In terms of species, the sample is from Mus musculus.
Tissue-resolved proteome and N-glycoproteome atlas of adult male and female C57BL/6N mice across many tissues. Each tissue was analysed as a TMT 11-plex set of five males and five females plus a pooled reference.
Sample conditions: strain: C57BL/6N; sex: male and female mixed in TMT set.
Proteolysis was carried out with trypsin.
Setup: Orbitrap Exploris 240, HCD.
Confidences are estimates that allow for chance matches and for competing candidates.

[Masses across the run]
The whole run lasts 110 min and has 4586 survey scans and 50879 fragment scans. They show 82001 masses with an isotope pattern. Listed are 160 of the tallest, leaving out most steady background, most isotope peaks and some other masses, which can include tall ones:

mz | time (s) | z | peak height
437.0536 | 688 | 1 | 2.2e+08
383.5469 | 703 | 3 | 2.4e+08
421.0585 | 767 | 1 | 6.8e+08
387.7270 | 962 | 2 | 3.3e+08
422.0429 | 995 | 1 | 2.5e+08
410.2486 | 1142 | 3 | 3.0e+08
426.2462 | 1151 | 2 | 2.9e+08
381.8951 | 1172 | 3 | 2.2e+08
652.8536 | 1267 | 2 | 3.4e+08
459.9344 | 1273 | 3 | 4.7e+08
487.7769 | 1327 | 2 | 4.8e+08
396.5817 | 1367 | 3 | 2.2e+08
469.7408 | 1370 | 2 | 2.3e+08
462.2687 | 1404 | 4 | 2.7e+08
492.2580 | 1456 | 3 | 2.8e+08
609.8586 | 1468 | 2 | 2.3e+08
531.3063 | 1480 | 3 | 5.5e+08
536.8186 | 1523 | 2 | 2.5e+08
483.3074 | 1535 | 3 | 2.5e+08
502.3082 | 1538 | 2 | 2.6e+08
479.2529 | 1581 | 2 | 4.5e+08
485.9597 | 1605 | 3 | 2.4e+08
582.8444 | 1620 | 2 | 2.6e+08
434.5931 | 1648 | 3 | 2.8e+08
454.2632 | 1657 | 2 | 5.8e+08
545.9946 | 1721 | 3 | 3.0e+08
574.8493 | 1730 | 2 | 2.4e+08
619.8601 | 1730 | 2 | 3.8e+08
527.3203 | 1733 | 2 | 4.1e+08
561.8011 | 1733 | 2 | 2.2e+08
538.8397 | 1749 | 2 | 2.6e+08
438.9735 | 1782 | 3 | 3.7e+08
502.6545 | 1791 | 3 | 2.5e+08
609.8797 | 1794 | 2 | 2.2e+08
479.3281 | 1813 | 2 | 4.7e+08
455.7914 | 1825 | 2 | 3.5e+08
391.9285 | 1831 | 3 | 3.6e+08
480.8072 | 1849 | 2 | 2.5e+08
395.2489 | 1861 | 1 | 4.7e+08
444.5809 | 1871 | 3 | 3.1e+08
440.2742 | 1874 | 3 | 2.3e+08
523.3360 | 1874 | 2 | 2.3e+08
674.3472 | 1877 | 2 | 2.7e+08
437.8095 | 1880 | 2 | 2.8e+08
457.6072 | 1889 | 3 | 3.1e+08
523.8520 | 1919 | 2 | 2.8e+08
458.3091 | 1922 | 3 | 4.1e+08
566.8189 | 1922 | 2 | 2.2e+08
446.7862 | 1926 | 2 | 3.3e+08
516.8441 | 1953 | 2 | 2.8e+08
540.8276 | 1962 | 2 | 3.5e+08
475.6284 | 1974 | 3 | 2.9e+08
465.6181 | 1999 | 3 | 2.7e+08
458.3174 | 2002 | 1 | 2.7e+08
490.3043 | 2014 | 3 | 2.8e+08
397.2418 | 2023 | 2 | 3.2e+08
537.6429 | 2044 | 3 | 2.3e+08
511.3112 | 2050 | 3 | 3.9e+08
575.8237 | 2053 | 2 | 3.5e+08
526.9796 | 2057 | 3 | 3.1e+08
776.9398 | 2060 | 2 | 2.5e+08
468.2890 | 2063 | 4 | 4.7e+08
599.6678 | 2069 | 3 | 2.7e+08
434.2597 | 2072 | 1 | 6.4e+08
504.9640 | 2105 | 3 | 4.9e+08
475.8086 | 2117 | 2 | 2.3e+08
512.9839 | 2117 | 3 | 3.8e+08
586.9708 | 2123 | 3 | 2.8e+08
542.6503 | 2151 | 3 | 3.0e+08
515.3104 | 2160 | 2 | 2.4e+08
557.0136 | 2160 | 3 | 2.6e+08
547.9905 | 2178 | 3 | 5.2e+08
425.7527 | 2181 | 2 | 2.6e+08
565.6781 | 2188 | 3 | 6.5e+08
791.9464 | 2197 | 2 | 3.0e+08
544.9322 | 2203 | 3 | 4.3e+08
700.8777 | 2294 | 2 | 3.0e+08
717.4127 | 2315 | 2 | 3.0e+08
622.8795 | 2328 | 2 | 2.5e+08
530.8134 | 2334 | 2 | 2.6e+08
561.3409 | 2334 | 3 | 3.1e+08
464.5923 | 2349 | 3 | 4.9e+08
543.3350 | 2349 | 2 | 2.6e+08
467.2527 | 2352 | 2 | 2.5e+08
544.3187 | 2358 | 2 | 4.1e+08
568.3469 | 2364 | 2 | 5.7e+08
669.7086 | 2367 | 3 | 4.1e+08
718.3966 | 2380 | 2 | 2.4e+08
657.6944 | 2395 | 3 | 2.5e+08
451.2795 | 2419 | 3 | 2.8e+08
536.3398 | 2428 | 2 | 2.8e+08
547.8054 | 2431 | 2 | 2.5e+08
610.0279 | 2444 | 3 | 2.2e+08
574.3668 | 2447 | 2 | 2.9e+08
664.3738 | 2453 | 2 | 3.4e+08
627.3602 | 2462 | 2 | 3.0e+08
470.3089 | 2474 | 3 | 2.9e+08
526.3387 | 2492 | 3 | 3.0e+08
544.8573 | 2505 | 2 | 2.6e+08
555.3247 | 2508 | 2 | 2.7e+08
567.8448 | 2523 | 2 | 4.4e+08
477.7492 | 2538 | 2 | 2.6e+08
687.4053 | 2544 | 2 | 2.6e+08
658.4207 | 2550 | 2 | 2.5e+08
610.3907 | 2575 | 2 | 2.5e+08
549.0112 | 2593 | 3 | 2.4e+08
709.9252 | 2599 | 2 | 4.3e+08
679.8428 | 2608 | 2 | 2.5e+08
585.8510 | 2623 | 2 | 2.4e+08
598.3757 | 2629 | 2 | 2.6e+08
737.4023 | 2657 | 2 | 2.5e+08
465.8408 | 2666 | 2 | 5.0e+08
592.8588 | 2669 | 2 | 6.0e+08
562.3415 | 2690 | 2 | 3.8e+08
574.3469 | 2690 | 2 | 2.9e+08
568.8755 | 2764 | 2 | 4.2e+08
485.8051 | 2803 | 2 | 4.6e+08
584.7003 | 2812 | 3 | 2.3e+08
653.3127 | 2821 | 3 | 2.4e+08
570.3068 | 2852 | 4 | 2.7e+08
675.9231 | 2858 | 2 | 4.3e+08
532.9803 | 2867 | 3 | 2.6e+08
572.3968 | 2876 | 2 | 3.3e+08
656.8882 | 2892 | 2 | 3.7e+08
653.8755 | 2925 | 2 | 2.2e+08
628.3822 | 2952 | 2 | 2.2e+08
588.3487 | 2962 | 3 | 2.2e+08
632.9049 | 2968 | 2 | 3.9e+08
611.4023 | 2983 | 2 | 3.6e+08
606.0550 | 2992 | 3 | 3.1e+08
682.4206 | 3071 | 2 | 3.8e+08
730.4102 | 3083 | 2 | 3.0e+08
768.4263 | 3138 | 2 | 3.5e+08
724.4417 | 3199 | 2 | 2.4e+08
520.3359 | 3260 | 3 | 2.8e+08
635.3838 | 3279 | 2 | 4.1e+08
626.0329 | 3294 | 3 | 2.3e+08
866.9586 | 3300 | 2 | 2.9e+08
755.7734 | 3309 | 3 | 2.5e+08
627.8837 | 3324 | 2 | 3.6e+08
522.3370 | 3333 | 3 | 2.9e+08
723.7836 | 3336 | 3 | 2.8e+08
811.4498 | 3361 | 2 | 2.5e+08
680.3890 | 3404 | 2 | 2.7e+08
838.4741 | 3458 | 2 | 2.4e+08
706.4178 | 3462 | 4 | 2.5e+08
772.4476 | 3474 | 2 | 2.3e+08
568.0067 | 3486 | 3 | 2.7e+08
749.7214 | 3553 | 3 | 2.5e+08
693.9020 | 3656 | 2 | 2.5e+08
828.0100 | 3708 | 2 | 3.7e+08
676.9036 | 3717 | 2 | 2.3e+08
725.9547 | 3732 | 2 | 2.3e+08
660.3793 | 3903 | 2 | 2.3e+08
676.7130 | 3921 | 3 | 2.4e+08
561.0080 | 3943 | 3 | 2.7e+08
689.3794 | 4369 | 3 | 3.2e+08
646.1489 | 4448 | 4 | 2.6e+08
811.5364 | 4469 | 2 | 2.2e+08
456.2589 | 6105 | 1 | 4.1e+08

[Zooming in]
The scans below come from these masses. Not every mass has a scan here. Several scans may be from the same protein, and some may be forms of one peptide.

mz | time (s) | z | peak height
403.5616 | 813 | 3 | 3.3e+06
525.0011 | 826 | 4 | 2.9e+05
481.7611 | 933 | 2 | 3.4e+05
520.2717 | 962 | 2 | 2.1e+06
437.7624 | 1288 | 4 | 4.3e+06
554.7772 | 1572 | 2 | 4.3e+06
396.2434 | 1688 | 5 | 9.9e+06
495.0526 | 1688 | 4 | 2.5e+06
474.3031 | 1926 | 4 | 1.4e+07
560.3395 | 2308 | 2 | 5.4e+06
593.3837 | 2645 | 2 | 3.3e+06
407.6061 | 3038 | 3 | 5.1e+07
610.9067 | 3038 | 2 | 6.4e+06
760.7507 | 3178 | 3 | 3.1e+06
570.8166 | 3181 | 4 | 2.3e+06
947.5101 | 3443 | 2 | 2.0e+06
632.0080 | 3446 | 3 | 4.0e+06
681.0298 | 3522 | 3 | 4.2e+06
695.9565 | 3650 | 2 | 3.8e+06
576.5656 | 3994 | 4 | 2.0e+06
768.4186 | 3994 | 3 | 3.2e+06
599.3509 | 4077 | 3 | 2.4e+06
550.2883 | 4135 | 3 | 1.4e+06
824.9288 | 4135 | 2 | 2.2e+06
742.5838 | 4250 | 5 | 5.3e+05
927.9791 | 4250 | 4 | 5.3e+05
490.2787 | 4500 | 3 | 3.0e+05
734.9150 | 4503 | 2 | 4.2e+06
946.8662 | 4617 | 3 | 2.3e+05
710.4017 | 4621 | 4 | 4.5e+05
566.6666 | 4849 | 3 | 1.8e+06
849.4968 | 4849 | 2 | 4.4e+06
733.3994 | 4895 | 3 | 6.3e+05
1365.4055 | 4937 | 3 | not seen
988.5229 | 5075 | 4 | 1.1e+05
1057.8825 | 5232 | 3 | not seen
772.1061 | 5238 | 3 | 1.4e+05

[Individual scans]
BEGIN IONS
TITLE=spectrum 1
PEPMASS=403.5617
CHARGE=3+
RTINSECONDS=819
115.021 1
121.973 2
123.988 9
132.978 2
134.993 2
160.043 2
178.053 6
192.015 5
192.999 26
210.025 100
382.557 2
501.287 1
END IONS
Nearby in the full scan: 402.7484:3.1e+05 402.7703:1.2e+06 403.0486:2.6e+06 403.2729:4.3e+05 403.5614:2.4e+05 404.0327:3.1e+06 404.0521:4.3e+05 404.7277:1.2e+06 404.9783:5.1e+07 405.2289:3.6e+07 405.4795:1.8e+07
What it could be: unidentified

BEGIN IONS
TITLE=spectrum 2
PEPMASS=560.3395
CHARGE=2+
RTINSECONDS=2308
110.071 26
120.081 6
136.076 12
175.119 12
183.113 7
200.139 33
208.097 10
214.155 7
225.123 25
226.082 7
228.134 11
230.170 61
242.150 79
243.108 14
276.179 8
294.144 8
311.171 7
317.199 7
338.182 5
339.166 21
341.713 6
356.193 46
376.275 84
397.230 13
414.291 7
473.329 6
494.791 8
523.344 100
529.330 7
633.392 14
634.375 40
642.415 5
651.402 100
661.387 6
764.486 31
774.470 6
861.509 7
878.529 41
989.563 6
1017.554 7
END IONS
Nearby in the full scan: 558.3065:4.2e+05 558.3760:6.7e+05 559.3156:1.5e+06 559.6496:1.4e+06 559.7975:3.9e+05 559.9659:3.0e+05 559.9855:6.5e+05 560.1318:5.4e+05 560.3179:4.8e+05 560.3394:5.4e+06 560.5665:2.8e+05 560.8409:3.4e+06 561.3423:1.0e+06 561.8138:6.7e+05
What it could be:
1) LQNIQFK[+229.1629] (confidence 99%)
From: Short-chain specific acyl-CoA dehydrogenase, mitochondrial (Acads, Q07417)
Peak annotations: F immonium 120.081, internal-NI-CO 200.139, a2 214.155, b2-NH3 225.123, internal-NI 228.134, tag ion 230.170, b2 242.150, internal-QN 243.108, b3-H2O 338.182, b3-NH3 339.166, b3 356.193, y1 376.275, y2 523.344, y3-H2O 633.392, y3-NH3 634.375, y3 651.402, y4 764.486, y5-NH3 861.509, y5 878.529, y6-NH3 989.563

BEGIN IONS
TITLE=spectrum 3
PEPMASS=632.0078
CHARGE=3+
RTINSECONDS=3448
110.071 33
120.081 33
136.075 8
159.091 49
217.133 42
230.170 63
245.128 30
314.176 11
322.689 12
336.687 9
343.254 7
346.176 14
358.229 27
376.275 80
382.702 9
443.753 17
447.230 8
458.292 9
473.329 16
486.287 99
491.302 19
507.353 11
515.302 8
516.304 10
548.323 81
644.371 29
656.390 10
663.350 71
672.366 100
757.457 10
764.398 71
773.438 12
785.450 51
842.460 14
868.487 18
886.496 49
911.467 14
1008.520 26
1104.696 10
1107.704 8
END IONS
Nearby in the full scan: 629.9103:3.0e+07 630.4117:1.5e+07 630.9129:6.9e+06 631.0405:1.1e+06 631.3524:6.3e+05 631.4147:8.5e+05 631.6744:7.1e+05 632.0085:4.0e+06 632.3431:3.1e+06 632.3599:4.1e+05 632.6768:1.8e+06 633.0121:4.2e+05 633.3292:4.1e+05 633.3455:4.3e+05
What it could be:
1) [+229.1629]-QQWITPFTN[+0.9840]GDK[+229.1629] (confidence 99%)
From: Short-chain specific acyl-CoA dehydrogenase, mitochondrial (Acads, Q07417)
Peak annotations: F immonium 120.081, W immonium 159.091, internal-PF-CO 217.133, tag ion 230.170, internal-PF 245.128, internal-TPF 346.176, b1 358.229, y1 376.275, y5^2+ 382.702, y6-H2O^2+ 447.230, a2 458.292, b2 486.287, y2 491.302, y3 548.323, a3 644.371, y4 663.350, b3 672.366, a4 757.457, y5 764.398, b4 785.450, b5-H2O 868.487, b5 886.496, y6 911.467, y7 1008.520

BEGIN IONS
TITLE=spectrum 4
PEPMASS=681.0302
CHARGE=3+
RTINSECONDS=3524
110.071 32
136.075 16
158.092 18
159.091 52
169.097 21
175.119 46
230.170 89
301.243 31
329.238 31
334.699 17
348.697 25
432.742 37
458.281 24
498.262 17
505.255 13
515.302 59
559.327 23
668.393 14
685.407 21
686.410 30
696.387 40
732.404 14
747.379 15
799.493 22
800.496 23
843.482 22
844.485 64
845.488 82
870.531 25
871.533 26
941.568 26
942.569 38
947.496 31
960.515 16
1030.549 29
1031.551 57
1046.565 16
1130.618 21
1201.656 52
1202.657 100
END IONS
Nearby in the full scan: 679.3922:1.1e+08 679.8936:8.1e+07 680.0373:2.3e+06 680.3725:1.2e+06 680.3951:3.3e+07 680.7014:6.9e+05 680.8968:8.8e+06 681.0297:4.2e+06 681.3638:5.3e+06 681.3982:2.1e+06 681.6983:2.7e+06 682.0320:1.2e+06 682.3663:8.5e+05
What it could be:
1) [+229.1629]-LDTHPAMVTVLEMGAAR (confidence 99%)
From: Heat shock protein 75 kDa, mitochondrial (Trap1, Q9CQN1)
Peak annotations: H immonium 110.071, y1-NH3 158.092, y1 175.119, tag ion 230.170, b4^2+ 348.697, b6^2+ 432.742, b2 458.281, b7^2+ 498.262, y5 505.255, b3 559.327, a4 668.393, b4 696.387, y7 747.379, y9 947.496, y10 1046.565

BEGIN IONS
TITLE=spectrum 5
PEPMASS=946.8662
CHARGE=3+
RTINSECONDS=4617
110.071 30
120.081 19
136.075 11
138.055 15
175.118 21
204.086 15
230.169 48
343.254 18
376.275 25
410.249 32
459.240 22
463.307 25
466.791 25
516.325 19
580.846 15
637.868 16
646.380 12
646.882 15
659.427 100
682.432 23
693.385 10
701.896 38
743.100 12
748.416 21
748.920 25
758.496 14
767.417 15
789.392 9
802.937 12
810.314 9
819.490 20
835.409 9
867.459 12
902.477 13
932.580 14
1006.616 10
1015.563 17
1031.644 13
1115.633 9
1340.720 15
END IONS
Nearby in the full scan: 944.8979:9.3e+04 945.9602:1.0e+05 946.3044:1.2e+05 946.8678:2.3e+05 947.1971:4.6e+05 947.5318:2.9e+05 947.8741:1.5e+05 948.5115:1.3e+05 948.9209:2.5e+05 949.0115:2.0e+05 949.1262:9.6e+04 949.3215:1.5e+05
What it could be:
1) [+229.1629]-LPLEHLVENQMAEVTFVPVSK[+229.1629] (confidence 99%)
From: Selenocysteine lyase (Scly, Q9JLI6)
Peak annotations: H immonium 110.071, F immonium 120.081, tag ion 230.169, b1 343.254, y1 376.275, b5^2+ 410.249, y2 463.307, b6^2+ 466.791, b7^2+ 516.325, b8^2+ 580.846, b9^2+ 637.868, y4 659.427, b4 682.432, b10-NH3^2+ 693.385, b10^2+ 701.896, y5 758.496, b11^2+ 767.417, b12^2+ 802.937, b5 819.490, b13^2+ 867.459, b6 932.580, y7 1006.616, b7 1031.644

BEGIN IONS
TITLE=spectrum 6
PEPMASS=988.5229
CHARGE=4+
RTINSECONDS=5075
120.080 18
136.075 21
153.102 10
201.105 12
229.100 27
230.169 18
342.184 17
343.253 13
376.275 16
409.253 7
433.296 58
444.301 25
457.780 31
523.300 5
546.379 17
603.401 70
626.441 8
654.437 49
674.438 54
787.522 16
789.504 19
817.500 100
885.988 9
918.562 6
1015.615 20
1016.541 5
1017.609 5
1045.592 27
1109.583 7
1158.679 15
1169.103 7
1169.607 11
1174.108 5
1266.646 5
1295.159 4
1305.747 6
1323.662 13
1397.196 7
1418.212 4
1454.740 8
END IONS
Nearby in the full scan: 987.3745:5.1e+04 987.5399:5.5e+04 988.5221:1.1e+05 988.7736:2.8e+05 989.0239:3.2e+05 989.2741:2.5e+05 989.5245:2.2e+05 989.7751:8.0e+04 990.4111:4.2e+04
What it could be:
1) [+229.1629]-LTPLYPMLFGGGQEWNFRPGTENTPMIAGLGK[+229.1629] (confidence 99%)
From: a variant or close relative of Selenocysteine lyase (Scly, Q9JLI6)
Peak annotations: F immonium 120.080, Y immonium 136.075, internal-PM-CO 201.105, internal-PM 229.100, tag ion 230.169, internal-PML 342.184, b1 343.253, y1 376.275, y2 433.296, b2 444.301, y3 546.379, y4 603.401, a4 626.441, b4 654.437, y5 674.438, y6 787.522, a5 789.504, b5 817.500, y15^2+ 885.988, y7 918.562, y8 1015.615, y17^2+ 1016.541, b7 1045.592, y18^2+ 1109.583, b8 1158.679, b18^2+ 1169.103, b18^2+ isotope 1169.607, y19^2+ 1174.108, y21^2+ 1266.646, y22^2+ 1295.159, b9 1305.747, y23^2+ 1323.662, y24^2+ 1397.196, b23^2+ 1418.212

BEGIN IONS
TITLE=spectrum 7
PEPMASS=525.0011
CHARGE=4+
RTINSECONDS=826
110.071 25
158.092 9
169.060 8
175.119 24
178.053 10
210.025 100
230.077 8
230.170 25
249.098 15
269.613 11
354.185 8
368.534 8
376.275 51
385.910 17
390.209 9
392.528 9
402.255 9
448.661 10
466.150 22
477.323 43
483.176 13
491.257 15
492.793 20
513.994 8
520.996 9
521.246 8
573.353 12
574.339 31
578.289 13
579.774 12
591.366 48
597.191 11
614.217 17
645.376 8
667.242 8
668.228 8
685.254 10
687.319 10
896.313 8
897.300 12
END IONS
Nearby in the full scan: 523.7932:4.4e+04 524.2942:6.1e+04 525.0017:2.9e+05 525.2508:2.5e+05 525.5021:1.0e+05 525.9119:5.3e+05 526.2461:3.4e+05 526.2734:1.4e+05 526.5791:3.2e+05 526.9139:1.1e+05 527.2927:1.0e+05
What it could be:
1) [+229.1629]-REEEMRDTNESTNTR (confidence 90%)
From: Transmembrane emp24 domain-containing protein 10 (Tmed10, Q9D1D4)
Peak annotations: y1-NH3 158.092, y1 175.119, tag ion 230.170, b6^3+ 354.185, y3 390.209, b7^3+ 392.528, y4 491.257, y5 578.289, b7-NH3^2+ 579.774, b9-NH3^2+ 687.319

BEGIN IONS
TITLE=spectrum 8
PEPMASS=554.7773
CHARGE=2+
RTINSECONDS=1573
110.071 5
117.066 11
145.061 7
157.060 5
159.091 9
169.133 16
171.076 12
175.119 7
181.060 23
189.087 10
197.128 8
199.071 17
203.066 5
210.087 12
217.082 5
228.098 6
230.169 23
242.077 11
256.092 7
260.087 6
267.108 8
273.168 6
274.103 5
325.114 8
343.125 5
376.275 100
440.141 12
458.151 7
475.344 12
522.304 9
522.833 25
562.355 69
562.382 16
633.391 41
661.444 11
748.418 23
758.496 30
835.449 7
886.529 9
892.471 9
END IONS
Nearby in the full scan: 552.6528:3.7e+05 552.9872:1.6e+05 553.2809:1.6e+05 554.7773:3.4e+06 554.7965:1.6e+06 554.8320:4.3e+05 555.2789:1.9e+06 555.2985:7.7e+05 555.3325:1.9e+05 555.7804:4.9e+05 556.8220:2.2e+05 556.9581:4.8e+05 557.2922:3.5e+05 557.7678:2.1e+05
What it could be: none found

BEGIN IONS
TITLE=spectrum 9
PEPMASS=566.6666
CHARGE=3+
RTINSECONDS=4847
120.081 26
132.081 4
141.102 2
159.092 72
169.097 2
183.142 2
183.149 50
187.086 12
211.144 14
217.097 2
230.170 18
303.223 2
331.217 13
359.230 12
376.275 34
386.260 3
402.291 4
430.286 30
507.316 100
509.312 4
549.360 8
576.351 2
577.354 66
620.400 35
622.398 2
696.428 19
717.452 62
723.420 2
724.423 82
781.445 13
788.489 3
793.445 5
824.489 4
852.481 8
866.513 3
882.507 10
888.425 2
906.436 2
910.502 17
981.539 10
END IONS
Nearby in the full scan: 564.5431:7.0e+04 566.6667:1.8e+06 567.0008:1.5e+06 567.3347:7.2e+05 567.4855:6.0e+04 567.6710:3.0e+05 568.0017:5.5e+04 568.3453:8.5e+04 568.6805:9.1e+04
What it could be:
1) [+229.1629]-TVFFWAPIMK[+229.1629] (confidence 99%)
From: Mitochondrial pyruvate carrier 2 (Mpc2, Q9D023)
Peak annotations: F immonium 120.081, internal-AP-CO 141.102, W immonium 159.092, internal-AP 169.097, internal-PI-CO 183.149, internal-PI 211.144, tag ion 230.170, a1 303.223, b1 331.217, y4^2+ 359.230, y1 376.275, a2 402.291, b2 430.286, y2 507.316, a3 549.360, b3 577.354, y3 620.400, a4 696.428, y4 717.452, b4 724.423, y5 788.489, a5 882.507, b5 910.502, b6 981.539

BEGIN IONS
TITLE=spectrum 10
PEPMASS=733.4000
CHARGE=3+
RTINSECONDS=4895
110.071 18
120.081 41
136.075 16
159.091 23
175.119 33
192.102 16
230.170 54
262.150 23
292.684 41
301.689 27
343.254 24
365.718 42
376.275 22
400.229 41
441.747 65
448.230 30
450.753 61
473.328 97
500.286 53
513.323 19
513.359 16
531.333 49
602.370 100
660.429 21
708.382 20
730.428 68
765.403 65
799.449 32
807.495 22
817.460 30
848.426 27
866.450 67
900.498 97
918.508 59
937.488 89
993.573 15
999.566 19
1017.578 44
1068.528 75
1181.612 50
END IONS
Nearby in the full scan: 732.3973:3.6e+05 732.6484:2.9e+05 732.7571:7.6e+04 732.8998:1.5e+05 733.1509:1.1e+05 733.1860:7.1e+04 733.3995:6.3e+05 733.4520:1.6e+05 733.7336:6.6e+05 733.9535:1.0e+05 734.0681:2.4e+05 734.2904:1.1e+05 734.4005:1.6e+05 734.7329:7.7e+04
What it could be:
1) [+229.1629]-LSTAQSTVLMATGFIWSR (confidence 99%)
From: Mitochondrial pyruvate carrier 2 (Mpc2, Q9D023)
Peak annotations: F immonium 120.081, W immonium 159.091, y1 175.119, tag ion 230.170, y2 262.150, b1 343.254, y3 448.230, b3-H2O 513.323, b3 531.333, b4 602.370, y5 708.382, b5 730.428, y6 765.403, b6-H2O 799.449, b6 817.460, y7 866.450, b7-H2O 900.498, b7 918.508, y8 937.488, b8-H2O 999.566, b8 1017.578, y9 1068.528, y10 1181.612

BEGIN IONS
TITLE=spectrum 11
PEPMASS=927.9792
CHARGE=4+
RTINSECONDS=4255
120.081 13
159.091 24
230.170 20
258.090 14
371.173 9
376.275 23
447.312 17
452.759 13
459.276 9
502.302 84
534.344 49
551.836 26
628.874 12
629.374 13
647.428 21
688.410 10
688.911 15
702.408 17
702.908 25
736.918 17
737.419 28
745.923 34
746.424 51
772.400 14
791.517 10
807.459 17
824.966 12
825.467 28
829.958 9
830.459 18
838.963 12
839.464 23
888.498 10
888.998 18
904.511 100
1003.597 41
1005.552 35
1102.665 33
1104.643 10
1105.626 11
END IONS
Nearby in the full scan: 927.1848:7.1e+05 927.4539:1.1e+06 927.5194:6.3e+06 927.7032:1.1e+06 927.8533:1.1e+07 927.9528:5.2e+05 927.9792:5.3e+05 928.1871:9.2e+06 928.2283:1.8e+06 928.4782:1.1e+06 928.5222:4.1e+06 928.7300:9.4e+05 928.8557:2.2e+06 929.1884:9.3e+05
What it could be:
1) [+229.1629]-SAAPESPGYQWLSDGSGVFEIAEASGVRPGTK[+229.1629] (confidence 60%)
2) other (confidence 40%)
From: Heat shock protein 75 kDa, mitochondrial (Trap1, Q9CQN1), if the peptide is right
Peak annotations: F immonium 120.081, W immonium 159.091, tag ion 230.170, y1 376.275, b3 459.276, y3 534.344, b6 772.400
Probable co-eluting peptide: [+229.1629]-GK[+229.1629]FPDVPGFSWVTPC[+57.0215]ISAK[+229.1629] [z=3] - y2 447.312, y4 647.428, b3 791.517, y5 807.459, y6 904.511, b5 1003.597, b6 1102.665

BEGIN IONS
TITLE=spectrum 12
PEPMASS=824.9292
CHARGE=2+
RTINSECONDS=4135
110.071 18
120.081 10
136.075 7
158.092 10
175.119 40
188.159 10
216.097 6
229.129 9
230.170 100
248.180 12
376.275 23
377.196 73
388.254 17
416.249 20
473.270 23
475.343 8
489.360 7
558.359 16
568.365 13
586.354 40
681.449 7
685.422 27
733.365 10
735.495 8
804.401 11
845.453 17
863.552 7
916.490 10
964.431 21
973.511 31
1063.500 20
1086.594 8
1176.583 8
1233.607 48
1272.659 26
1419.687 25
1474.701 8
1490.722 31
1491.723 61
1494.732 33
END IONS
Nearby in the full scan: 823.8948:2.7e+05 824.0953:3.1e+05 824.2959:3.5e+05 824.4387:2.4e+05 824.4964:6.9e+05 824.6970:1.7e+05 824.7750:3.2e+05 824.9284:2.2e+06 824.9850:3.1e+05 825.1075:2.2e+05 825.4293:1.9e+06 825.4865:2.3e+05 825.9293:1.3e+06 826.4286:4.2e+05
What it could be:
1) [+229.1629]-WGLVC[+57.0215]AGLADMAR (confidence 99%)
From: Mitochondrial pyruvate carrier 2 (Mpc2, Q9D023)
Peak annotations: y1-NH3 158.092, y1 175.119, y2-NH3 229.129, tag ion 230.170, y3 377.196, a1 388.254, b1 416.249, b2 473.270, a3 558.359, b3 586.354, b4 685.422, y7 733.365, y8 804.401, b5 845.453, b6 916.490, y9 964.431, b7 973.511, y10 1063.500, b8 1086.594, y11 1176.583, y12 1233.607, b10 1272.659

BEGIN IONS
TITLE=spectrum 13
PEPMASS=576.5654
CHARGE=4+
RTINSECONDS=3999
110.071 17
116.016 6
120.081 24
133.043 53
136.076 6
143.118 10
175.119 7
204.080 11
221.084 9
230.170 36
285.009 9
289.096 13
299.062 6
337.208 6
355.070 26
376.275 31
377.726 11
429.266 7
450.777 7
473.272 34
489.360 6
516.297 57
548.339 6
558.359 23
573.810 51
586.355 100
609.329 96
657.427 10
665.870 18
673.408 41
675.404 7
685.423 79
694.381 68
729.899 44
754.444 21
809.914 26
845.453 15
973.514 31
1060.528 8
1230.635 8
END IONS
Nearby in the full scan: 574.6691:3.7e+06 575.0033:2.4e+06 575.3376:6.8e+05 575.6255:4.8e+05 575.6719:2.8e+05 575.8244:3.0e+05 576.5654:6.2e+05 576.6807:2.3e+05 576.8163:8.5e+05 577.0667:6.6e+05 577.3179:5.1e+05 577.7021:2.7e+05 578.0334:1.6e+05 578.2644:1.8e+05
Against scan 12, this peptide measures about 654.39 Da heavier. Shared peaks include scan 12's b2, b3, b4, b5 and b7.
What it could be:
1) [+229.1629]-WGLVC[+57.0215]AGLADMARPAEK[+229.1629] (confidence 99%)
From: Mitochondrial pyruvate carrier 2 (Mpc2, Q9D023)
Peak annotations: C(cam) immonium 133.043, tag ion 230.170, internal-C[+57.0215]AG 289.096, y4^2+ 337.208, y1 376.275, y6^2+ 450.777, b2 473.272, y7^2+ 516.297, a3 558.359, y8^2+ 573.810, b3 586.355, y9^2+ 609.329, a4 657.427, y10^2+ 665.870, y4 673.408, b4 685.423, y11^2+ 694.381, y12^2+ 729.899, y13^2+ 809.914, b5 845.453, b7 973.514

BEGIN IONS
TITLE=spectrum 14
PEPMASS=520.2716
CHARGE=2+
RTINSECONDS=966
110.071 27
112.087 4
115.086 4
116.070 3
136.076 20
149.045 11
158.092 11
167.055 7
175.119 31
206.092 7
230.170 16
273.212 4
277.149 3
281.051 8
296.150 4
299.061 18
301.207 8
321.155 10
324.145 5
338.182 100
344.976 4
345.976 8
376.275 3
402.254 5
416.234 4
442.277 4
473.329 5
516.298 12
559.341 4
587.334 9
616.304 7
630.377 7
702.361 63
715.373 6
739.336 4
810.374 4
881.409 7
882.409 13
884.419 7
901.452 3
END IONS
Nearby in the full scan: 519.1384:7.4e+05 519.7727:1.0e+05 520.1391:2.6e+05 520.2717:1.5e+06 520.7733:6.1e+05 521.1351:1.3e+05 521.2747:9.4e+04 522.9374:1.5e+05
What it could be:
1) [+229.1629]-ATNADYR (confidence 99%)
From: Endonuclease G, mitochondrial (Endog, O08600)
Peak annotations: R-NH3 immonium 112.087, Y immonium 136.076, y1-NH3 158.092, y1 175.119, tag ion 230.170, a1 273.212, b1 301.207, y2-NH3 321.155, y2 338.182, b2 402.254, b3 516.298, a4 559.341, b4 587.334, b5 702.361, y6 739.336

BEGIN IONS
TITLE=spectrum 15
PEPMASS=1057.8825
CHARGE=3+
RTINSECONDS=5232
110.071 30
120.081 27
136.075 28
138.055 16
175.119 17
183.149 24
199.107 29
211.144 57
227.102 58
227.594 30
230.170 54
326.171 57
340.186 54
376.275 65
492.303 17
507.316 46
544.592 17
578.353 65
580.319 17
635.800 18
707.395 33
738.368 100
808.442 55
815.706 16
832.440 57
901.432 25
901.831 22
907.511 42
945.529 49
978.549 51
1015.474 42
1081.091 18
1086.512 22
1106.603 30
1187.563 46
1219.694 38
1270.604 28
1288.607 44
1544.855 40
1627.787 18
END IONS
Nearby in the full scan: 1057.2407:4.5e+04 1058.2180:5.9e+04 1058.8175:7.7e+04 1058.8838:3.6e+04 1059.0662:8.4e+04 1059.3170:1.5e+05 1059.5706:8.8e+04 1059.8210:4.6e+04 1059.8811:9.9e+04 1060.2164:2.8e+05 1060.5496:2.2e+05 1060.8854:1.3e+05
What it could be:
1) [+229.1629]-VYMDYNATTPLEPEVIQAVTEAMK[+229.1629] (confidence 99%)
From: Selenocysteine lyase (Scly, Q9JLI6)
Peak annotations: Y immonium 136.075, internal-PL-CO 183.149, internal-TP 199.107, internal-PL 211.144, internal-EP 227.102, tag ion 230.170, internal-PEV 326.171, internal-PLE 340.186, y1 376.275, b2 492.303, y2 507.316, y3 578.353, y4 707.395, b4 738.368, y5 808.442, b5 901.432, y6 907.511, y7 978.549, b6 1015.474, b7 1086.512, y8 1106.603, b8 1187.563, y9 1219.694, b9-H2O 1270.604, b9 1288.607, y12 1544.855, b12 1627.787

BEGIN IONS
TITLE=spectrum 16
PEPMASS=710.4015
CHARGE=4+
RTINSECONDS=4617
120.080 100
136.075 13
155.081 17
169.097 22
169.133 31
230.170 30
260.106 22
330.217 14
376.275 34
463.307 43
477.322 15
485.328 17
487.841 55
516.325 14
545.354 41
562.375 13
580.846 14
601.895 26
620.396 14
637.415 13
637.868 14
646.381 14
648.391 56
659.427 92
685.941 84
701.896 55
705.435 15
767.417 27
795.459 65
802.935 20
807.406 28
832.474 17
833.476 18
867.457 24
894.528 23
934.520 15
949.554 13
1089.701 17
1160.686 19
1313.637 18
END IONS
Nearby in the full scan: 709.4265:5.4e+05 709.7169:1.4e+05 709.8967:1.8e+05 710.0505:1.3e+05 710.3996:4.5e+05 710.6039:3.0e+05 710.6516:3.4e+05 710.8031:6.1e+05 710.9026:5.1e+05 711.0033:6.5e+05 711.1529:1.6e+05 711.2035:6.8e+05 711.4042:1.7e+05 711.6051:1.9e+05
Same neutral mass as scan 5, at another charge and at about the same time. Shared peaks include scan 5's b9^2+, b10^2+, b11^2+, b12^2+, b13^2+, y1, y2 and y4.
What it could be:
1) [+229.1629]-LPLEHLVENQMAEVTFVPVSK[+229.1629] (confidence 99%)
From: Selenocysteine lyase (Scly, Q9JLI6)
Peak annotations: F immonium 120.080, tag ion 230.170, internal-QM 260.106, y4^2+ 330.217, y1 376.275, y2 463.307, b7^2+ 516.325, y3-NH3 545.354, y3 562.375, b8^2+ 580.846, b9^2+ 637.868, y4 659.427, b10^2+ 701.896, b11^2+ 767.417, b12^2+ 802.935, b13^2+ 867.457, b8 1160.686
Probable co-eluting peptide: [+229.1629]-VVGYFVSGC[+57.0215]DPTIMGIGPVPAINGALK[+229.1629]K[+229.1629] [z=5] - b3 485.328, b4 648.391, b5 795.459, b6 894.528, b10 1313.637

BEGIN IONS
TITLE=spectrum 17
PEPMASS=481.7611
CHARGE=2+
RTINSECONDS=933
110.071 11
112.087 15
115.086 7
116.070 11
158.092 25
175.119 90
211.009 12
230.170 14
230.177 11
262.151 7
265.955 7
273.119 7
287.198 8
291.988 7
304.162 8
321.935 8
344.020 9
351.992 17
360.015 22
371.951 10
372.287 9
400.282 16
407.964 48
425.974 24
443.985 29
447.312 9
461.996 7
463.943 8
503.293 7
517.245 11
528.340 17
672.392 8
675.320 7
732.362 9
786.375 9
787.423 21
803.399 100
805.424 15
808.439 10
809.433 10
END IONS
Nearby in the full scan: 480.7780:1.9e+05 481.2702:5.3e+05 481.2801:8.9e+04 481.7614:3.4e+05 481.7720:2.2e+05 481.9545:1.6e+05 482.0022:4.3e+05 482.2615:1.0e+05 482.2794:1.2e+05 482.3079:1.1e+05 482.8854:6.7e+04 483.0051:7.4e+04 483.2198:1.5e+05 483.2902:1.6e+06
What it could be:
1) [+229.1629]-DDGASLR (confidence 95%)
From: Fidgetin-like protein 2 (Fignl2, J3QK54)
Peak annotations: R-NH3 immonium 112.087, y1-NH3 158.092, y1 175.119, tag ion 230.170, y5 503.293, b3 517.245, b5 675.320

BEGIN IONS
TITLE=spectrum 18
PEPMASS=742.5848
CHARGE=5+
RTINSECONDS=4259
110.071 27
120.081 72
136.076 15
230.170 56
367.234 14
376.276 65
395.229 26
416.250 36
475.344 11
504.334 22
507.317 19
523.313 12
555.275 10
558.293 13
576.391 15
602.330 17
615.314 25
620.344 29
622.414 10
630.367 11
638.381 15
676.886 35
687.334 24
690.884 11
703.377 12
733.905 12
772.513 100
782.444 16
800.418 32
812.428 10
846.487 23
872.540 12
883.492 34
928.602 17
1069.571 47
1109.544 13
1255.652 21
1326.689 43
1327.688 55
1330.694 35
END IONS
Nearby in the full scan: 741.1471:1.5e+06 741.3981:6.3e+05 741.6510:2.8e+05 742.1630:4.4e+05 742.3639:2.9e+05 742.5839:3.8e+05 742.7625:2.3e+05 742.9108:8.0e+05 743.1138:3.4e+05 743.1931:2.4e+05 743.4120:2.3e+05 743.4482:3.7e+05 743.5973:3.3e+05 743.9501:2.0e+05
What it could be:
1) [+229.1629]-SAAPESPGYQWLSDGSGVFEIAEASGVRPGTK[+229.1629] (confidence 60%)
2) other (confidence 40%)
From: Heat shock protein 75 kDa, mitochondrial (Trap1, Q9CQN1), if the peptide is right
Peak annotations: F immonium 120.081, Y immonium 136.076, tag ion 230.170, y1 376.276

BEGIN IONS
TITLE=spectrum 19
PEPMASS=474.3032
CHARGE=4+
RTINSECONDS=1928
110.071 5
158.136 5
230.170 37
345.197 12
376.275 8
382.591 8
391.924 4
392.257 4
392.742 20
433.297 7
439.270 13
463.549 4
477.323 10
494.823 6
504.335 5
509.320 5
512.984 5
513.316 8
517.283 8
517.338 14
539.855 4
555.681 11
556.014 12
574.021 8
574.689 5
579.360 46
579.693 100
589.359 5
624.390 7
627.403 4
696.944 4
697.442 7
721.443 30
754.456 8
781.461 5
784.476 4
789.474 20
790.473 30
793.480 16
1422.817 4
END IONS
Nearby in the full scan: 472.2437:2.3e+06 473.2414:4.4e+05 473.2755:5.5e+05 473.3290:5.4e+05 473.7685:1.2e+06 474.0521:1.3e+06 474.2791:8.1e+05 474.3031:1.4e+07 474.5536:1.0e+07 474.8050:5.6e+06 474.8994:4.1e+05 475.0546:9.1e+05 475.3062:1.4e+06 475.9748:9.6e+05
What it could be:
1) [+229.1629]-DNK[+229.1629]K[+229.1629]PFTK[+229.1629] (confidence 99%)
From: Short-chain specific acyl-CoA dehydrogenase, mitochondrial (Acads, Q07417)
Peak annotations: tag ion 230.170, b1 345.197, y1 376.275, b4^3+ 391.924, b4^3+ isotope 392.257, y2 477.323, y7^3+ 517.338, y5^2+ 539.855, y3 624.390, y4 721.443

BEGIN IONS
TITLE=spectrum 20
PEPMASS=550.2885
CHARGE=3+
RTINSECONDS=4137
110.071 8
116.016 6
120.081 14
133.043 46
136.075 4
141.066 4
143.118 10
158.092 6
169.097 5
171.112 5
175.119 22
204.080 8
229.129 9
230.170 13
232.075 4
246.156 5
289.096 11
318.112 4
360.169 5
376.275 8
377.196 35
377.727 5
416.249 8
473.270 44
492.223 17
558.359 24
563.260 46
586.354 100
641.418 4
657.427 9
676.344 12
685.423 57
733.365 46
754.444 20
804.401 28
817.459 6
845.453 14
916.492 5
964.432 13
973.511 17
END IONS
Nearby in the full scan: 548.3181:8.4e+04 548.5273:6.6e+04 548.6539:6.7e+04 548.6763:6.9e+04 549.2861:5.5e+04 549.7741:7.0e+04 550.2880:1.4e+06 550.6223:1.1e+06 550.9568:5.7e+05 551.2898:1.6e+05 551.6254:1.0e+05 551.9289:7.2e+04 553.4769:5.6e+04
The same neutral mass as scan 12, at another charge and at about the same time. Shared peaks include scan 12's b5, b6, b7, y1, y3, y7, y8 and y9.
What it could be:
1) [+229.1629]-WGLVC[+57.0215]AGLADMAR (confidence 99%)
From: Mitochondrial pyruvate carrier 2 (Mpc2, Q9D023)
Peak annotations: C(cam) immonium 133.043, internal-GL-CO 143.118, y1-NH3 158.092, internal-GL 171.112, y1 175.119, internal-C[+57.0215]A-CO 204.080, y2-NH3 229.129, tag ion 230.170, internal-C[+57.0215]A 232.075, y2 246.156, internal-C[+57.0215]AG 289.096, internal-ADM 318.112, y3-NH3 360.169, y3 377.196, b1 416.249, b2 473.270, y4 492.223, a3 558.359, y5 563.260, b3 586.354, a4 657.427, y6 676.344, b4 685.423, y7 733.365, y8 804.401, a5 817.459, b5 845.453, b6 916.492, y9 964.432, b7 973.511

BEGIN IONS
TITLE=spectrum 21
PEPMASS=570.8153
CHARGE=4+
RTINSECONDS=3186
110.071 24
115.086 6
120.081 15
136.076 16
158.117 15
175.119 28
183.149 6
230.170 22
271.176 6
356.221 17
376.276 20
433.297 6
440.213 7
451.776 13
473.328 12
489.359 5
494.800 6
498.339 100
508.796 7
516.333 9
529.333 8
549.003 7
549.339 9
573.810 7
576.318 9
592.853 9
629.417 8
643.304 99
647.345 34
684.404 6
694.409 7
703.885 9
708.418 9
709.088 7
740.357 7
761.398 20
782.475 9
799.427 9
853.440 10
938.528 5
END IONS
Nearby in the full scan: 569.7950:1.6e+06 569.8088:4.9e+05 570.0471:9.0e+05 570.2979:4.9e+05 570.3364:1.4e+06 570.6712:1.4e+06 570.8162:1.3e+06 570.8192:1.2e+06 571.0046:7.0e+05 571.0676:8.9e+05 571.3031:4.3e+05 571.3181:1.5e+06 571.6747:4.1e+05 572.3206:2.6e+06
What it could be:
1) [+229.1629]-ASSTANLIFEDC[+57.0215]RIPK[+229.1629] (confidence 99%)
From: Short-chain specific acyl-CoA dehydrogenase, mitochondrial (Acads, Q07417)
Peak annotations: F immonium 120.081, tag ion 230.170, y1 376.276, y5^2+ 451.776, y2 473.328, y7^2+ 573.810, b4 576.318, y9^2+ 703.885, b6 761.398

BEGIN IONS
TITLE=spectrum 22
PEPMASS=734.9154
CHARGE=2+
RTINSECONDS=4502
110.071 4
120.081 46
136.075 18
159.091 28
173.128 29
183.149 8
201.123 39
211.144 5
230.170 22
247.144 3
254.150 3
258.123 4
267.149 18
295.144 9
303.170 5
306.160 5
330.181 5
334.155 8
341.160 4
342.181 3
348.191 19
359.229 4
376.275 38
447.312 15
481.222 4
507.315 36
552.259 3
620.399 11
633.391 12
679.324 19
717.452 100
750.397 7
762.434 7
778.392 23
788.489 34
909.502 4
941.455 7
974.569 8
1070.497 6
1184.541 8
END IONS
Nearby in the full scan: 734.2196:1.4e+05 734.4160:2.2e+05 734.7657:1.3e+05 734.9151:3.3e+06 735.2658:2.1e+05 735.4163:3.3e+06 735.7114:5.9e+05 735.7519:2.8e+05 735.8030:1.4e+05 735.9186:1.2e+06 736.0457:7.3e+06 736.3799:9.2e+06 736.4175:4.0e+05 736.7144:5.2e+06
Relative to scan 9, the neutral mass is about 229.16 Da lighter. The peaks in common include scan 9's y1, y2, y3, y4 and y5. Shifted by that mass: scan 9's b2 to 201.123, b3 to 348.191.
What it could be:
1) TVFFWAPIMK[+229.1629] (confidence 99%)
From: Mitochondrial pyruvate carrier 2 (Mpc2, Q9D023)
Peak annotations: F immonium 120.081, W immonium 159.091, a2 173.128, internal-PI-CO 183.149, b2 201.123, internal-PI 211.144, tag ion 230.170, internal-VF 247.144, internal-WA 258.123, internal-FF-CO 267.149, internal-FF 295.144, internal-FW-CO 306.160, b3-H2O 330.181, internal-FW 334.155, internal-PIM 342.181, b3 348.191, y1 376.275, internal-FFW 481.222, y2 507.315, internal-FFWA 552.259, y3 620.399, y4 717.452, y5 788.489, y6 974.569

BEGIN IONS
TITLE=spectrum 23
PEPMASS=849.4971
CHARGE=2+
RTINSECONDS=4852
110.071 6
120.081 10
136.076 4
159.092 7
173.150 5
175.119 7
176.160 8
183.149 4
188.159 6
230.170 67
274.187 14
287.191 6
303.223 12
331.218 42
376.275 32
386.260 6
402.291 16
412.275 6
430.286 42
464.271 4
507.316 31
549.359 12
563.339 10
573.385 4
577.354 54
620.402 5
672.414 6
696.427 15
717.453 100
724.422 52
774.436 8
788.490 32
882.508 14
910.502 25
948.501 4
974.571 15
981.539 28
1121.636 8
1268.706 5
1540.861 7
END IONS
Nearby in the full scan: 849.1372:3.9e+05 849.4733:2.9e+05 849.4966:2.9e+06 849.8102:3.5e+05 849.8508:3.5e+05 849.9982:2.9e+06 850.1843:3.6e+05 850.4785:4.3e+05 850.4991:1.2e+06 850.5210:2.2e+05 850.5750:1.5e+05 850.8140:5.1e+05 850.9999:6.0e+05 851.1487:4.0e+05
Same neutral mass as scan 9, in a different charge state and at about the same time. The peaks in common include that scan's b4, b5, b6, y1, y2, y3, y4 and y5.
What it could be:
1) [+229.1629]-TVFFWAPIMK[+229.1629] (confidence 99%)
From: Mitochondrial pyruvate carrier 2 (Mpc2, Q9D023)
Peak annotations: F immonium 120.081, W immonium 159.092, tag ion 230.170, a1 303.223, b1 331.218, y1 376.275, a2 402.291, b2-H2O 412.275, b2 430.286, y2 507.316, a3 549.359, b3 577.354, y3 620.402, a4 696.427, y4 717.453, b4 724.422, y5 788.490, a5 882.508, b5 910.502, y6 974.571, b6 981.539, y7 1121.636, y8 1268.706

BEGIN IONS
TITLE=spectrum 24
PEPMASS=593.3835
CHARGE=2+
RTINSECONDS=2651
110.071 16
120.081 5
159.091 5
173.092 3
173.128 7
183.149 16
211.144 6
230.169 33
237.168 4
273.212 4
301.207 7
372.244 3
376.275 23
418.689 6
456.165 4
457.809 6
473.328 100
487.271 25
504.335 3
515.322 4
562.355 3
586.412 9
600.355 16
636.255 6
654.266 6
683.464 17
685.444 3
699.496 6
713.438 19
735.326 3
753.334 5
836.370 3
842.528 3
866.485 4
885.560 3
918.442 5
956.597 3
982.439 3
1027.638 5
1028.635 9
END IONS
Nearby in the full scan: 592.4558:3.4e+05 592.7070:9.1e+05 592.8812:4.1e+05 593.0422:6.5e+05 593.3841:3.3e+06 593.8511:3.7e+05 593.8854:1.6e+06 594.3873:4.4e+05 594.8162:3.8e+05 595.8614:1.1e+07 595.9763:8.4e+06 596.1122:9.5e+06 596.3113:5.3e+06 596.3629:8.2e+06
What it could be:
1) [+229.1629]-AADILPK[+229.1629] (confidence 99%)
From: Heat shock protein 75 kDa, mitochondrial (Trap1, Q9CQN1)
Peak annotations: internal-LP-CO 183.149, internal-LP 211.144, tag ion 230.169, a1 273.212, b1 301.207, b2 372.244, y1 376.275, y2 473.328, b3 487.271, y3 586.412, b4 600.355, a5 685.444, y4 699.496, b5 713.438, y6 885.560

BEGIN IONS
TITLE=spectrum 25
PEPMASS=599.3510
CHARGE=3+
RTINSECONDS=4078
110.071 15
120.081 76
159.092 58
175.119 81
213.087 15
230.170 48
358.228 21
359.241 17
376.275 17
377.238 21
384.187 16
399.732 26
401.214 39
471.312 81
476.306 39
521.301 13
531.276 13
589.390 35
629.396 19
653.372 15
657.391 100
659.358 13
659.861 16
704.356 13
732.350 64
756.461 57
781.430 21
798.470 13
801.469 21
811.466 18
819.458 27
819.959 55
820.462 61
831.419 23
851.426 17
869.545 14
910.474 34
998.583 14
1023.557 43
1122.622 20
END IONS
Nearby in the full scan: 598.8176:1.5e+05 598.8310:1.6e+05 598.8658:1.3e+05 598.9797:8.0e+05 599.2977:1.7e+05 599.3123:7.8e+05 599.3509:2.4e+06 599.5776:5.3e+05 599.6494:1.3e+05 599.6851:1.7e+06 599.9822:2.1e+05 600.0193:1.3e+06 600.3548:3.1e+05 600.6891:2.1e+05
What it could be:
1) [+229.1629]-GALWVLEQLRPER (confidence 99%)
From: Endonuclease G, mitochondrial (Endog, O08600)
Peak annotations: W immonium 159.092, y1 175.119, tag ion 230.170, b2 358.228, y3-NH3 384.187, y6^2+ 399.732, y3 401.214, b3 471.312, a4 629.396, y5-NH3 653.372, b4 657.391, b5 756.461, y6-NH3 781.430, b12^2+ 811.466, b6 869.545, y7-NH3 910.474, b7 998.583, y8-NH3 1023.557, y9-NH3 1122.622

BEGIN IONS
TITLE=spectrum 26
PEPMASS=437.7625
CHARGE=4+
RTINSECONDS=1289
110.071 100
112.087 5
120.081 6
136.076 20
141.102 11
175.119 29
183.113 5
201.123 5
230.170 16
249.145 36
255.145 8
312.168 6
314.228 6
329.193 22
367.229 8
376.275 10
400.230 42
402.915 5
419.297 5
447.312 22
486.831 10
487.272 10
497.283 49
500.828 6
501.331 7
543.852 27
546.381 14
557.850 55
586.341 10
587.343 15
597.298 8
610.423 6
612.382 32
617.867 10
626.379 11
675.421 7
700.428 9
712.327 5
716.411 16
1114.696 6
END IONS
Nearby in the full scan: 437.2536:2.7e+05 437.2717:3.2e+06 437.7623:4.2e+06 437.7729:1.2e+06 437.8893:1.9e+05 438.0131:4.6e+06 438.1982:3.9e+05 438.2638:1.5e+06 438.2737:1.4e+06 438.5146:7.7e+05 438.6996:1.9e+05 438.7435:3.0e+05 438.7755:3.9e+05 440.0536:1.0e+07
What it could be:
1) [+229.1629]-KLRPLYNHPAGPR (confidence 70%)
2) K[+229.1629]LRPLYNHPAGPR (confidence 30%)
From: Mitochondrial pyruvate carrier 2 (Mpc2, Q9D023)
Peak annotations (first sequence): H immonium 110.071, R-NH3 immonium 112.087, Y immonium 136.076, y1 175.119, tag ion 230.170, y5^2+ 249.145, y2-NH3 255.145, y3-NH3 312.168, b3^2+ 314.228, y3 329.193, y4 400.230, b5^2+ 419.297, y5 497.283, b6^2+ 500.828, b6^2+ isotope 501.331, b7^2+ 557.850, b3-NH3 610.423, b8-NH3^2+ 617.867, b8^2+ 626.379, b7 1114.696

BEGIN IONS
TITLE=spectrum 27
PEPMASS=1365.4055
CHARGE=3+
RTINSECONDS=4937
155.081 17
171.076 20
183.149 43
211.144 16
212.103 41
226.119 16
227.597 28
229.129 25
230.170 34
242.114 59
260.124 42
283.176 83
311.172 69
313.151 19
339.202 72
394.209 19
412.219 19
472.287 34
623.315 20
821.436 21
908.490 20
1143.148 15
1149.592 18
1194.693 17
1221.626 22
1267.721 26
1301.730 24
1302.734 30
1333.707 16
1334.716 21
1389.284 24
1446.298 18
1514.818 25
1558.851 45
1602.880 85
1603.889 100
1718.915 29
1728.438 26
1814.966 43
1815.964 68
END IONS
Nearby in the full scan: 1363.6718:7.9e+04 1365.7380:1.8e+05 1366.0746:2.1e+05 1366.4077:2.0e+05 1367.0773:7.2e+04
What it could be: unassigned

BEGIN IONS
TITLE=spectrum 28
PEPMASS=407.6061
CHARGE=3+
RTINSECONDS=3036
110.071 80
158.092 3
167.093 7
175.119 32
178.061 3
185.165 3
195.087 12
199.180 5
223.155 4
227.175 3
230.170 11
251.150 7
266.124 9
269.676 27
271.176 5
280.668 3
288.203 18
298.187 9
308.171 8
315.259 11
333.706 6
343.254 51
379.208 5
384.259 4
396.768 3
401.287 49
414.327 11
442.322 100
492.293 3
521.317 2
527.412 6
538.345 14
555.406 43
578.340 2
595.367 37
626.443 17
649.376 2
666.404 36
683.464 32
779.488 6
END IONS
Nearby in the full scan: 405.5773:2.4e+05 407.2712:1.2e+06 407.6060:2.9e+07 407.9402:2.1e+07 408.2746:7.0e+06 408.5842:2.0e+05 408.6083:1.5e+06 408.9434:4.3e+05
What it could be:
1) [+229.1629]-LVIAGHLLR (confidence 99%)
From: Short-chain specific acyl-CoA dehydrogenase, mitochondrial (Acads, Q07417)
Peak annotations: H immonium 110.071, y1-NH3 158.092, internal-GH-CO 167.093, y1 175.119, internal-GH 195.087, internal-LL-CO 199.180, internal-HL-CO 223.155, internal-LL 227.175, tag ion 230.170, internal-HL 251.150, internal-AGH 266.124, y4^2+ 269.676, y2-NH3 271.176, y2 288.203, y5^2+ 298.187, internal-GHL 308.171, a1 315.259, y6^2+ 333.706, b1 343.254, internal-IAGH 379.208, y3-NH3 384.259, y3 401.287, a2 414.327, b2 442.322, y4-NH3 521.317, a3 527.412, y4 538.345, b3 555.406, y5-NH3 578.340, y5 595.367, b4 626.443, y6-NH3 649.376, y6 666.404, b5 683.464, y7 779.488

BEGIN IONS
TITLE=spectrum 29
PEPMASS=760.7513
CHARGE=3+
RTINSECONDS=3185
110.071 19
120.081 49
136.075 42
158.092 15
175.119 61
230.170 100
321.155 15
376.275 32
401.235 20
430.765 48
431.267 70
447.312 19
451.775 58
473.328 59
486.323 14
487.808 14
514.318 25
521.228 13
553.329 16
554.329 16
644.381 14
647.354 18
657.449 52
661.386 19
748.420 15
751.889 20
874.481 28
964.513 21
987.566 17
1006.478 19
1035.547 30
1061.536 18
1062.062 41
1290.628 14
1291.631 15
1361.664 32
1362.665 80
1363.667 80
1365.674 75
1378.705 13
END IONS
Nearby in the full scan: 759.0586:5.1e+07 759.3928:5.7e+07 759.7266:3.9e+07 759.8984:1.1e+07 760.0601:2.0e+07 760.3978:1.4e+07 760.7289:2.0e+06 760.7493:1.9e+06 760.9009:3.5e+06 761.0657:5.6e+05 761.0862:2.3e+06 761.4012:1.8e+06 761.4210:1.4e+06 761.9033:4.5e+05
The same neutral mass as scan 21, at another charge and at about the same time. Recurring here: that scan's y1, y2 and y5^2+.
What it could be:
1) [+229.1629]-ASSTANLIFEDC[+57.0215]RIPK[+229.1629] (confidence 90%)
From: Short-chain specific acyl-CoA dehydrogenase, mitochondrial (Acads, Q07417)
Peak annotations: F immonium 120.081, tag ion 230.170, y1 376.275, y5^2+ 451.775, y2 473.328, b5 647.354, b7 874.481, b8 987.566, b11 1378.705

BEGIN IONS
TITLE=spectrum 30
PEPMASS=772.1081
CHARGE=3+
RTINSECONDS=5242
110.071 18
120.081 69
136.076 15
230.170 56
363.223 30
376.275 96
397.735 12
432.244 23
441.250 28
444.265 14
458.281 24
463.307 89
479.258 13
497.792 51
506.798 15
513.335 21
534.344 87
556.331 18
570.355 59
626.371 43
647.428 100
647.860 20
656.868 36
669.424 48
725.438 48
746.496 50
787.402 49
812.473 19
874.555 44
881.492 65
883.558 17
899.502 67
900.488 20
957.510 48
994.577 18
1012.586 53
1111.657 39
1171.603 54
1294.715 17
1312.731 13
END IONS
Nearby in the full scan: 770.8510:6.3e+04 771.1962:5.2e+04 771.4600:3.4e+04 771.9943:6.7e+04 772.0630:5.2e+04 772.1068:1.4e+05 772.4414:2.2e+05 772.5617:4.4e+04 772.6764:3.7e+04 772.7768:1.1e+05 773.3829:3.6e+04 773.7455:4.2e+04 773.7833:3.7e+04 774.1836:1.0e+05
What it could be:
1) [+229.1629]-VDVEDLGVDFLTIVGHK[+229.1629] (confidence 99%)
From: Selenocysteine lyase (Scly, Q9JLI6)
Peak annotations: H immonium 110.071, F immonium 120.081, tag ion 230.170, y1 376.275, b2 444.265, y2 513.335, y3 570.355, y4 669.424, b5 787.402, y6 883.558, b6 900.488, b7 957.510, b9 1171.603

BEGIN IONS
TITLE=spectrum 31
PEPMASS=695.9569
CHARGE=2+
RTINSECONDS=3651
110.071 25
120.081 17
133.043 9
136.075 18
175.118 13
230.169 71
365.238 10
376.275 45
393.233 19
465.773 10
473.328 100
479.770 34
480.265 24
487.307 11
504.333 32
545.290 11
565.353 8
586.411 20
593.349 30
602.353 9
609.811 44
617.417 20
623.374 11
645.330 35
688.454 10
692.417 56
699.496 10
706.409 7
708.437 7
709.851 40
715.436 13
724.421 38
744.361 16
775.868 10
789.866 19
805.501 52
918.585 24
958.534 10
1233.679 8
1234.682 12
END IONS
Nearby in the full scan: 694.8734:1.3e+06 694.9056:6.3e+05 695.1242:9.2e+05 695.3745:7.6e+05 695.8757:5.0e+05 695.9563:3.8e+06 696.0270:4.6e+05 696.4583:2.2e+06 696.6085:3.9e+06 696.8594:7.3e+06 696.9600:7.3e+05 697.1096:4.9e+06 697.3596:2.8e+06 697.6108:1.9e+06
What it could be:
1) [+229.1629]-YSLVIIPK[+229.1629] (confidence 99%)
From: Mitochondrial pyruvate carrier 2 (Mpc2, Q9D023)
Peak annotations: Y immonium 136.075, tag ion 230.169, a1 365.238, y1 376.275, b1 393.233, y2 473.328, b2 480.265, a3 565.353, y3 586.411, b3 593.349, b4 692.417, y4 699.496, b5 805.501, b6 918.585
Probable co-eluting peptide: [+229.1629]-FVFTPHMEAEC[+57.0215]LSESTALQK[+229.1629] [z=4] - y2 504.333, y3 617.417, b3 623.374, y4 688.454, b4 724.421, b6 958.534

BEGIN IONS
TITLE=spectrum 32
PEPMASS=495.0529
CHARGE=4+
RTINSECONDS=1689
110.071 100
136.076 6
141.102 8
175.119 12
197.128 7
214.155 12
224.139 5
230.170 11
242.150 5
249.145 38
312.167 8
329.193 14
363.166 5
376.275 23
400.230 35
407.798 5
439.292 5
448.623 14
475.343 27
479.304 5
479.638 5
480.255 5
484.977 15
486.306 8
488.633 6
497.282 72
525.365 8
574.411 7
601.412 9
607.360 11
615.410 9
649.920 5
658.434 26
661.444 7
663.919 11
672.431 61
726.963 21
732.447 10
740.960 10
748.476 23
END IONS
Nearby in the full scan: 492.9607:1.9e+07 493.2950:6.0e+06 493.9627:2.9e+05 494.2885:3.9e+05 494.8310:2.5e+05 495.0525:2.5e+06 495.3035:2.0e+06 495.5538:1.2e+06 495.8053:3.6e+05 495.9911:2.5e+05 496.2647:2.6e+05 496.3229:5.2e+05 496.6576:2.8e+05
What it could be:
1) [+229.1629]-K[+229.1629]LRPLYNHPAGPR (confidence 99%)
From: Mitochondrial pyruvate carrier 2 (Mpc2, Q9D023)
Peak annotations: H immonium 110.071, Y immonium 136.076, y1 175.119, tag ion 230.170, y5^2+ 249.145, y3-NH3 312.167, y3 329.193, y4 400.230, b7^3+ 448.623, y5-NH3 480.255, y5 497.282, b5-NH3^2+ 525.365, b6^2+ 615.410, b7-NH3^2+ 663.919, b7^2+ 672.431, b8-NH3^2+ 732.447, b8^2+ 740.960

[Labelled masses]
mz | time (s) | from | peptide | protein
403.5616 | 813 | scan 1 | unlabelled | -
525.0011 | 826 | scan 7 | [+229.1629]-REEEMRDTNESTNTR | Tmed10
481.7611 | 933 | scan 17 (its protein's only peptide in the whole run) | [+229.1629]-DDGASLR | Fignl2 (rests on one peptide)
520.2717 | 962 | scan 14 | [+229.1629]-ATNADYR | Endog
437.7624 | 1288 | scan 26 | [+229.1629]-KLRPLYNHPAGPR (site uncertain) | Mpc2
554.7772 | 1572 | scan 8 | unlabelled | -
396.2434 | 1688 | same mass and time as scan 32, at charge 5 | [+229.1629]-K[+229.1629]LRPLYNHPAGPR | Mpc2
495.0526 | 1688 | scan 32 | [+229.1629]-K[+229.1629]LRPLYNHPAGPR | Mpc2
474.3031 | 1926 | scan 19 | [+229.1629]-DNK[+229.1629]K[+229.1629]PFTK[+229.1629] | Acads
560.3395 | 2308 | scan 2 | LQNIQFK[+229.1629] | Acads
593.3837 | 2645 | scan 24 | [+229.1629]-AADILPK[+229.1629] | Trap1
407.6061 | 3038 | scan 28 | [+229.1629]-LVIAGHLLR | Acads
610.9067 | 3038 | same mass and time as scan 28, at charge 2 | [+229.1629]-LVIAGHLLR | Acads
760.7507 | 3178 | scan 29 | [+229.1629]-ASSTANLIFEDC[+57.0215]RIPK[+229.1629] | Acads
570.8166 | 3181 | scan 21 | [+229.1629]-ASSTANLIFEDC[+57.0215]RIPK[+229.1629] | Acads
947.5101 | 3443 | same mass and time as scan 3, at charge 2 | [+229.1629]-QQWITPFTN[+0.9840]GDK[+229.1629] | Acads
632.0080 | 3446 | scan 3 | [+229.1629]-QQWITPFTN[+0.9840]GDK[+229.1629] | Acads
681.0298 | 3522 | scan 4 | [+229.1629]-LDTHPAMVTVLEMGAAR | Trap1
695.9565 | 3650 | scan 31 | [+229.1629]-YSLVIIPK[+229.1629] | Mpc2
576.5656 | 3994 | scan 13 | [+229.1629]-WGLVC[+57.0215]AGLADMARPAEK[+229.1629] | Mpc2
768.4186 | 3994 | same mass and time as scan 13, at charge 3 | [+229.1629]-WGLVC[+57.0215]AGLADMARPAEK[+229.1629] | Mpc2
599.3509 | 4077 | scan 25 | [+229.1629]-GALWVLEQLRPER | Endog
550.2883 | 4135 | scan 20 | [+229.1629]-WGLVC[+57.0215]AGLADMAR | Mpc2
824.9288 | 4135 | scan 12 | [+229.1629]-WGLVC[+57.0215]AGLADMAR | Mpc2
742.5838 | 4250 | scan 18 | [+229.1629]-SAAPESPGYQWLSDGSGVFEIAEASGVRPGTK[+229.1629] (uncertain) | Trap1, if the peptide is right
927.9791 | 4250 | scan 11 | [+229.1629]-SAAPESPGYQWLSDGSGVFEIAEASGVRPGTK[+229.1629] (uncertain) | Trap1, if the peptide is right
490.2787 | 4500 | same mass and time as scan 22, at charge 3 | TVFFWAPIMK[+229.1629] | Mpc2
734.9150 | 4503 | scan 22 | TVFFWAPIMK[+229.1629] | Mpc2
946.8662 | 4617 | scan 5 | [+229.1629]-LPLEHLVENQMAEVTFVPVSK[+229.1629] | Scly
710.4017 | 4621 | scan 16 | [+229.1629]-LPLEHLVENQMAEVTFVPVSK[+229.1629] | Scly
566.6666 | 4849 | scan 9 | [+229.1629]-TVFFWAPIMK[+229.1629] | Mpc2
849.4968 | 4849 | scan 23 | [+229.1629]-TVFFWAPIMK[+229.1629] | Mpc2
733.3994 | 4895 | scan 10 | [+229.1629]-LSTAQSTVLMATGFIWSR | Mpc2
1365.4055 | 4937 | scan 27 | unlabelled | -
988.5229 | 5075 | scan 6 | [+229.1629]-LTPLYPMLFGGGQEWNFRPGTENTPMIAGLGK[+229.1629] | a variant or close relative of Scly
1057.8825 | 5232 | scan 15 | [+229.1629]-VYMDYNATTPLEPEVIQAVTEAMK[+229.1629] | Scly
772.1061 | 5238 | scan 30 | [+229.1629]-VDVEDLGVDFLTIVGHK[+229.1629] | Scly

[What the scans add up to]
- Scans 2, 3, 19, 21, 28 and 29: 5 peptides of Short-chain specific acyl-CoA dehydrogenase, mitochondrial (Acads, Q07417). These scans cover residues 137-148, 235-250, 307-313, 336-343 and 400-408 of its 412 residues.
- Scans 4 and 24: 2 peptides of Heat shock protein 75 kDa, mitochondrial (Trap1, Q9CQN1). These scans cover residues 378-384 and 605-621 of its 706 residues. Scans 11 and 18 may belong here too.
- Scans 5, 6, 15, 16 and 30: 4 peptides of Selenocysteine lyase (Scly, Q9JLI6) or of its close relatives.
- Scans 9, 10, 12, 13, 20, 22, 23, 26, 31 and 32: 6 peptides of Mitochondrial pyruvate carrier 2 (Mpc2, Q9D023). These scans cover residues 27-92 of its 127 residues.
- Scans 14 and 25: 2 peptides of Endonuclease G, mitochondrial (Endog, O08600). These scans cover residues 88-100 and 124-130 of its 294 residues.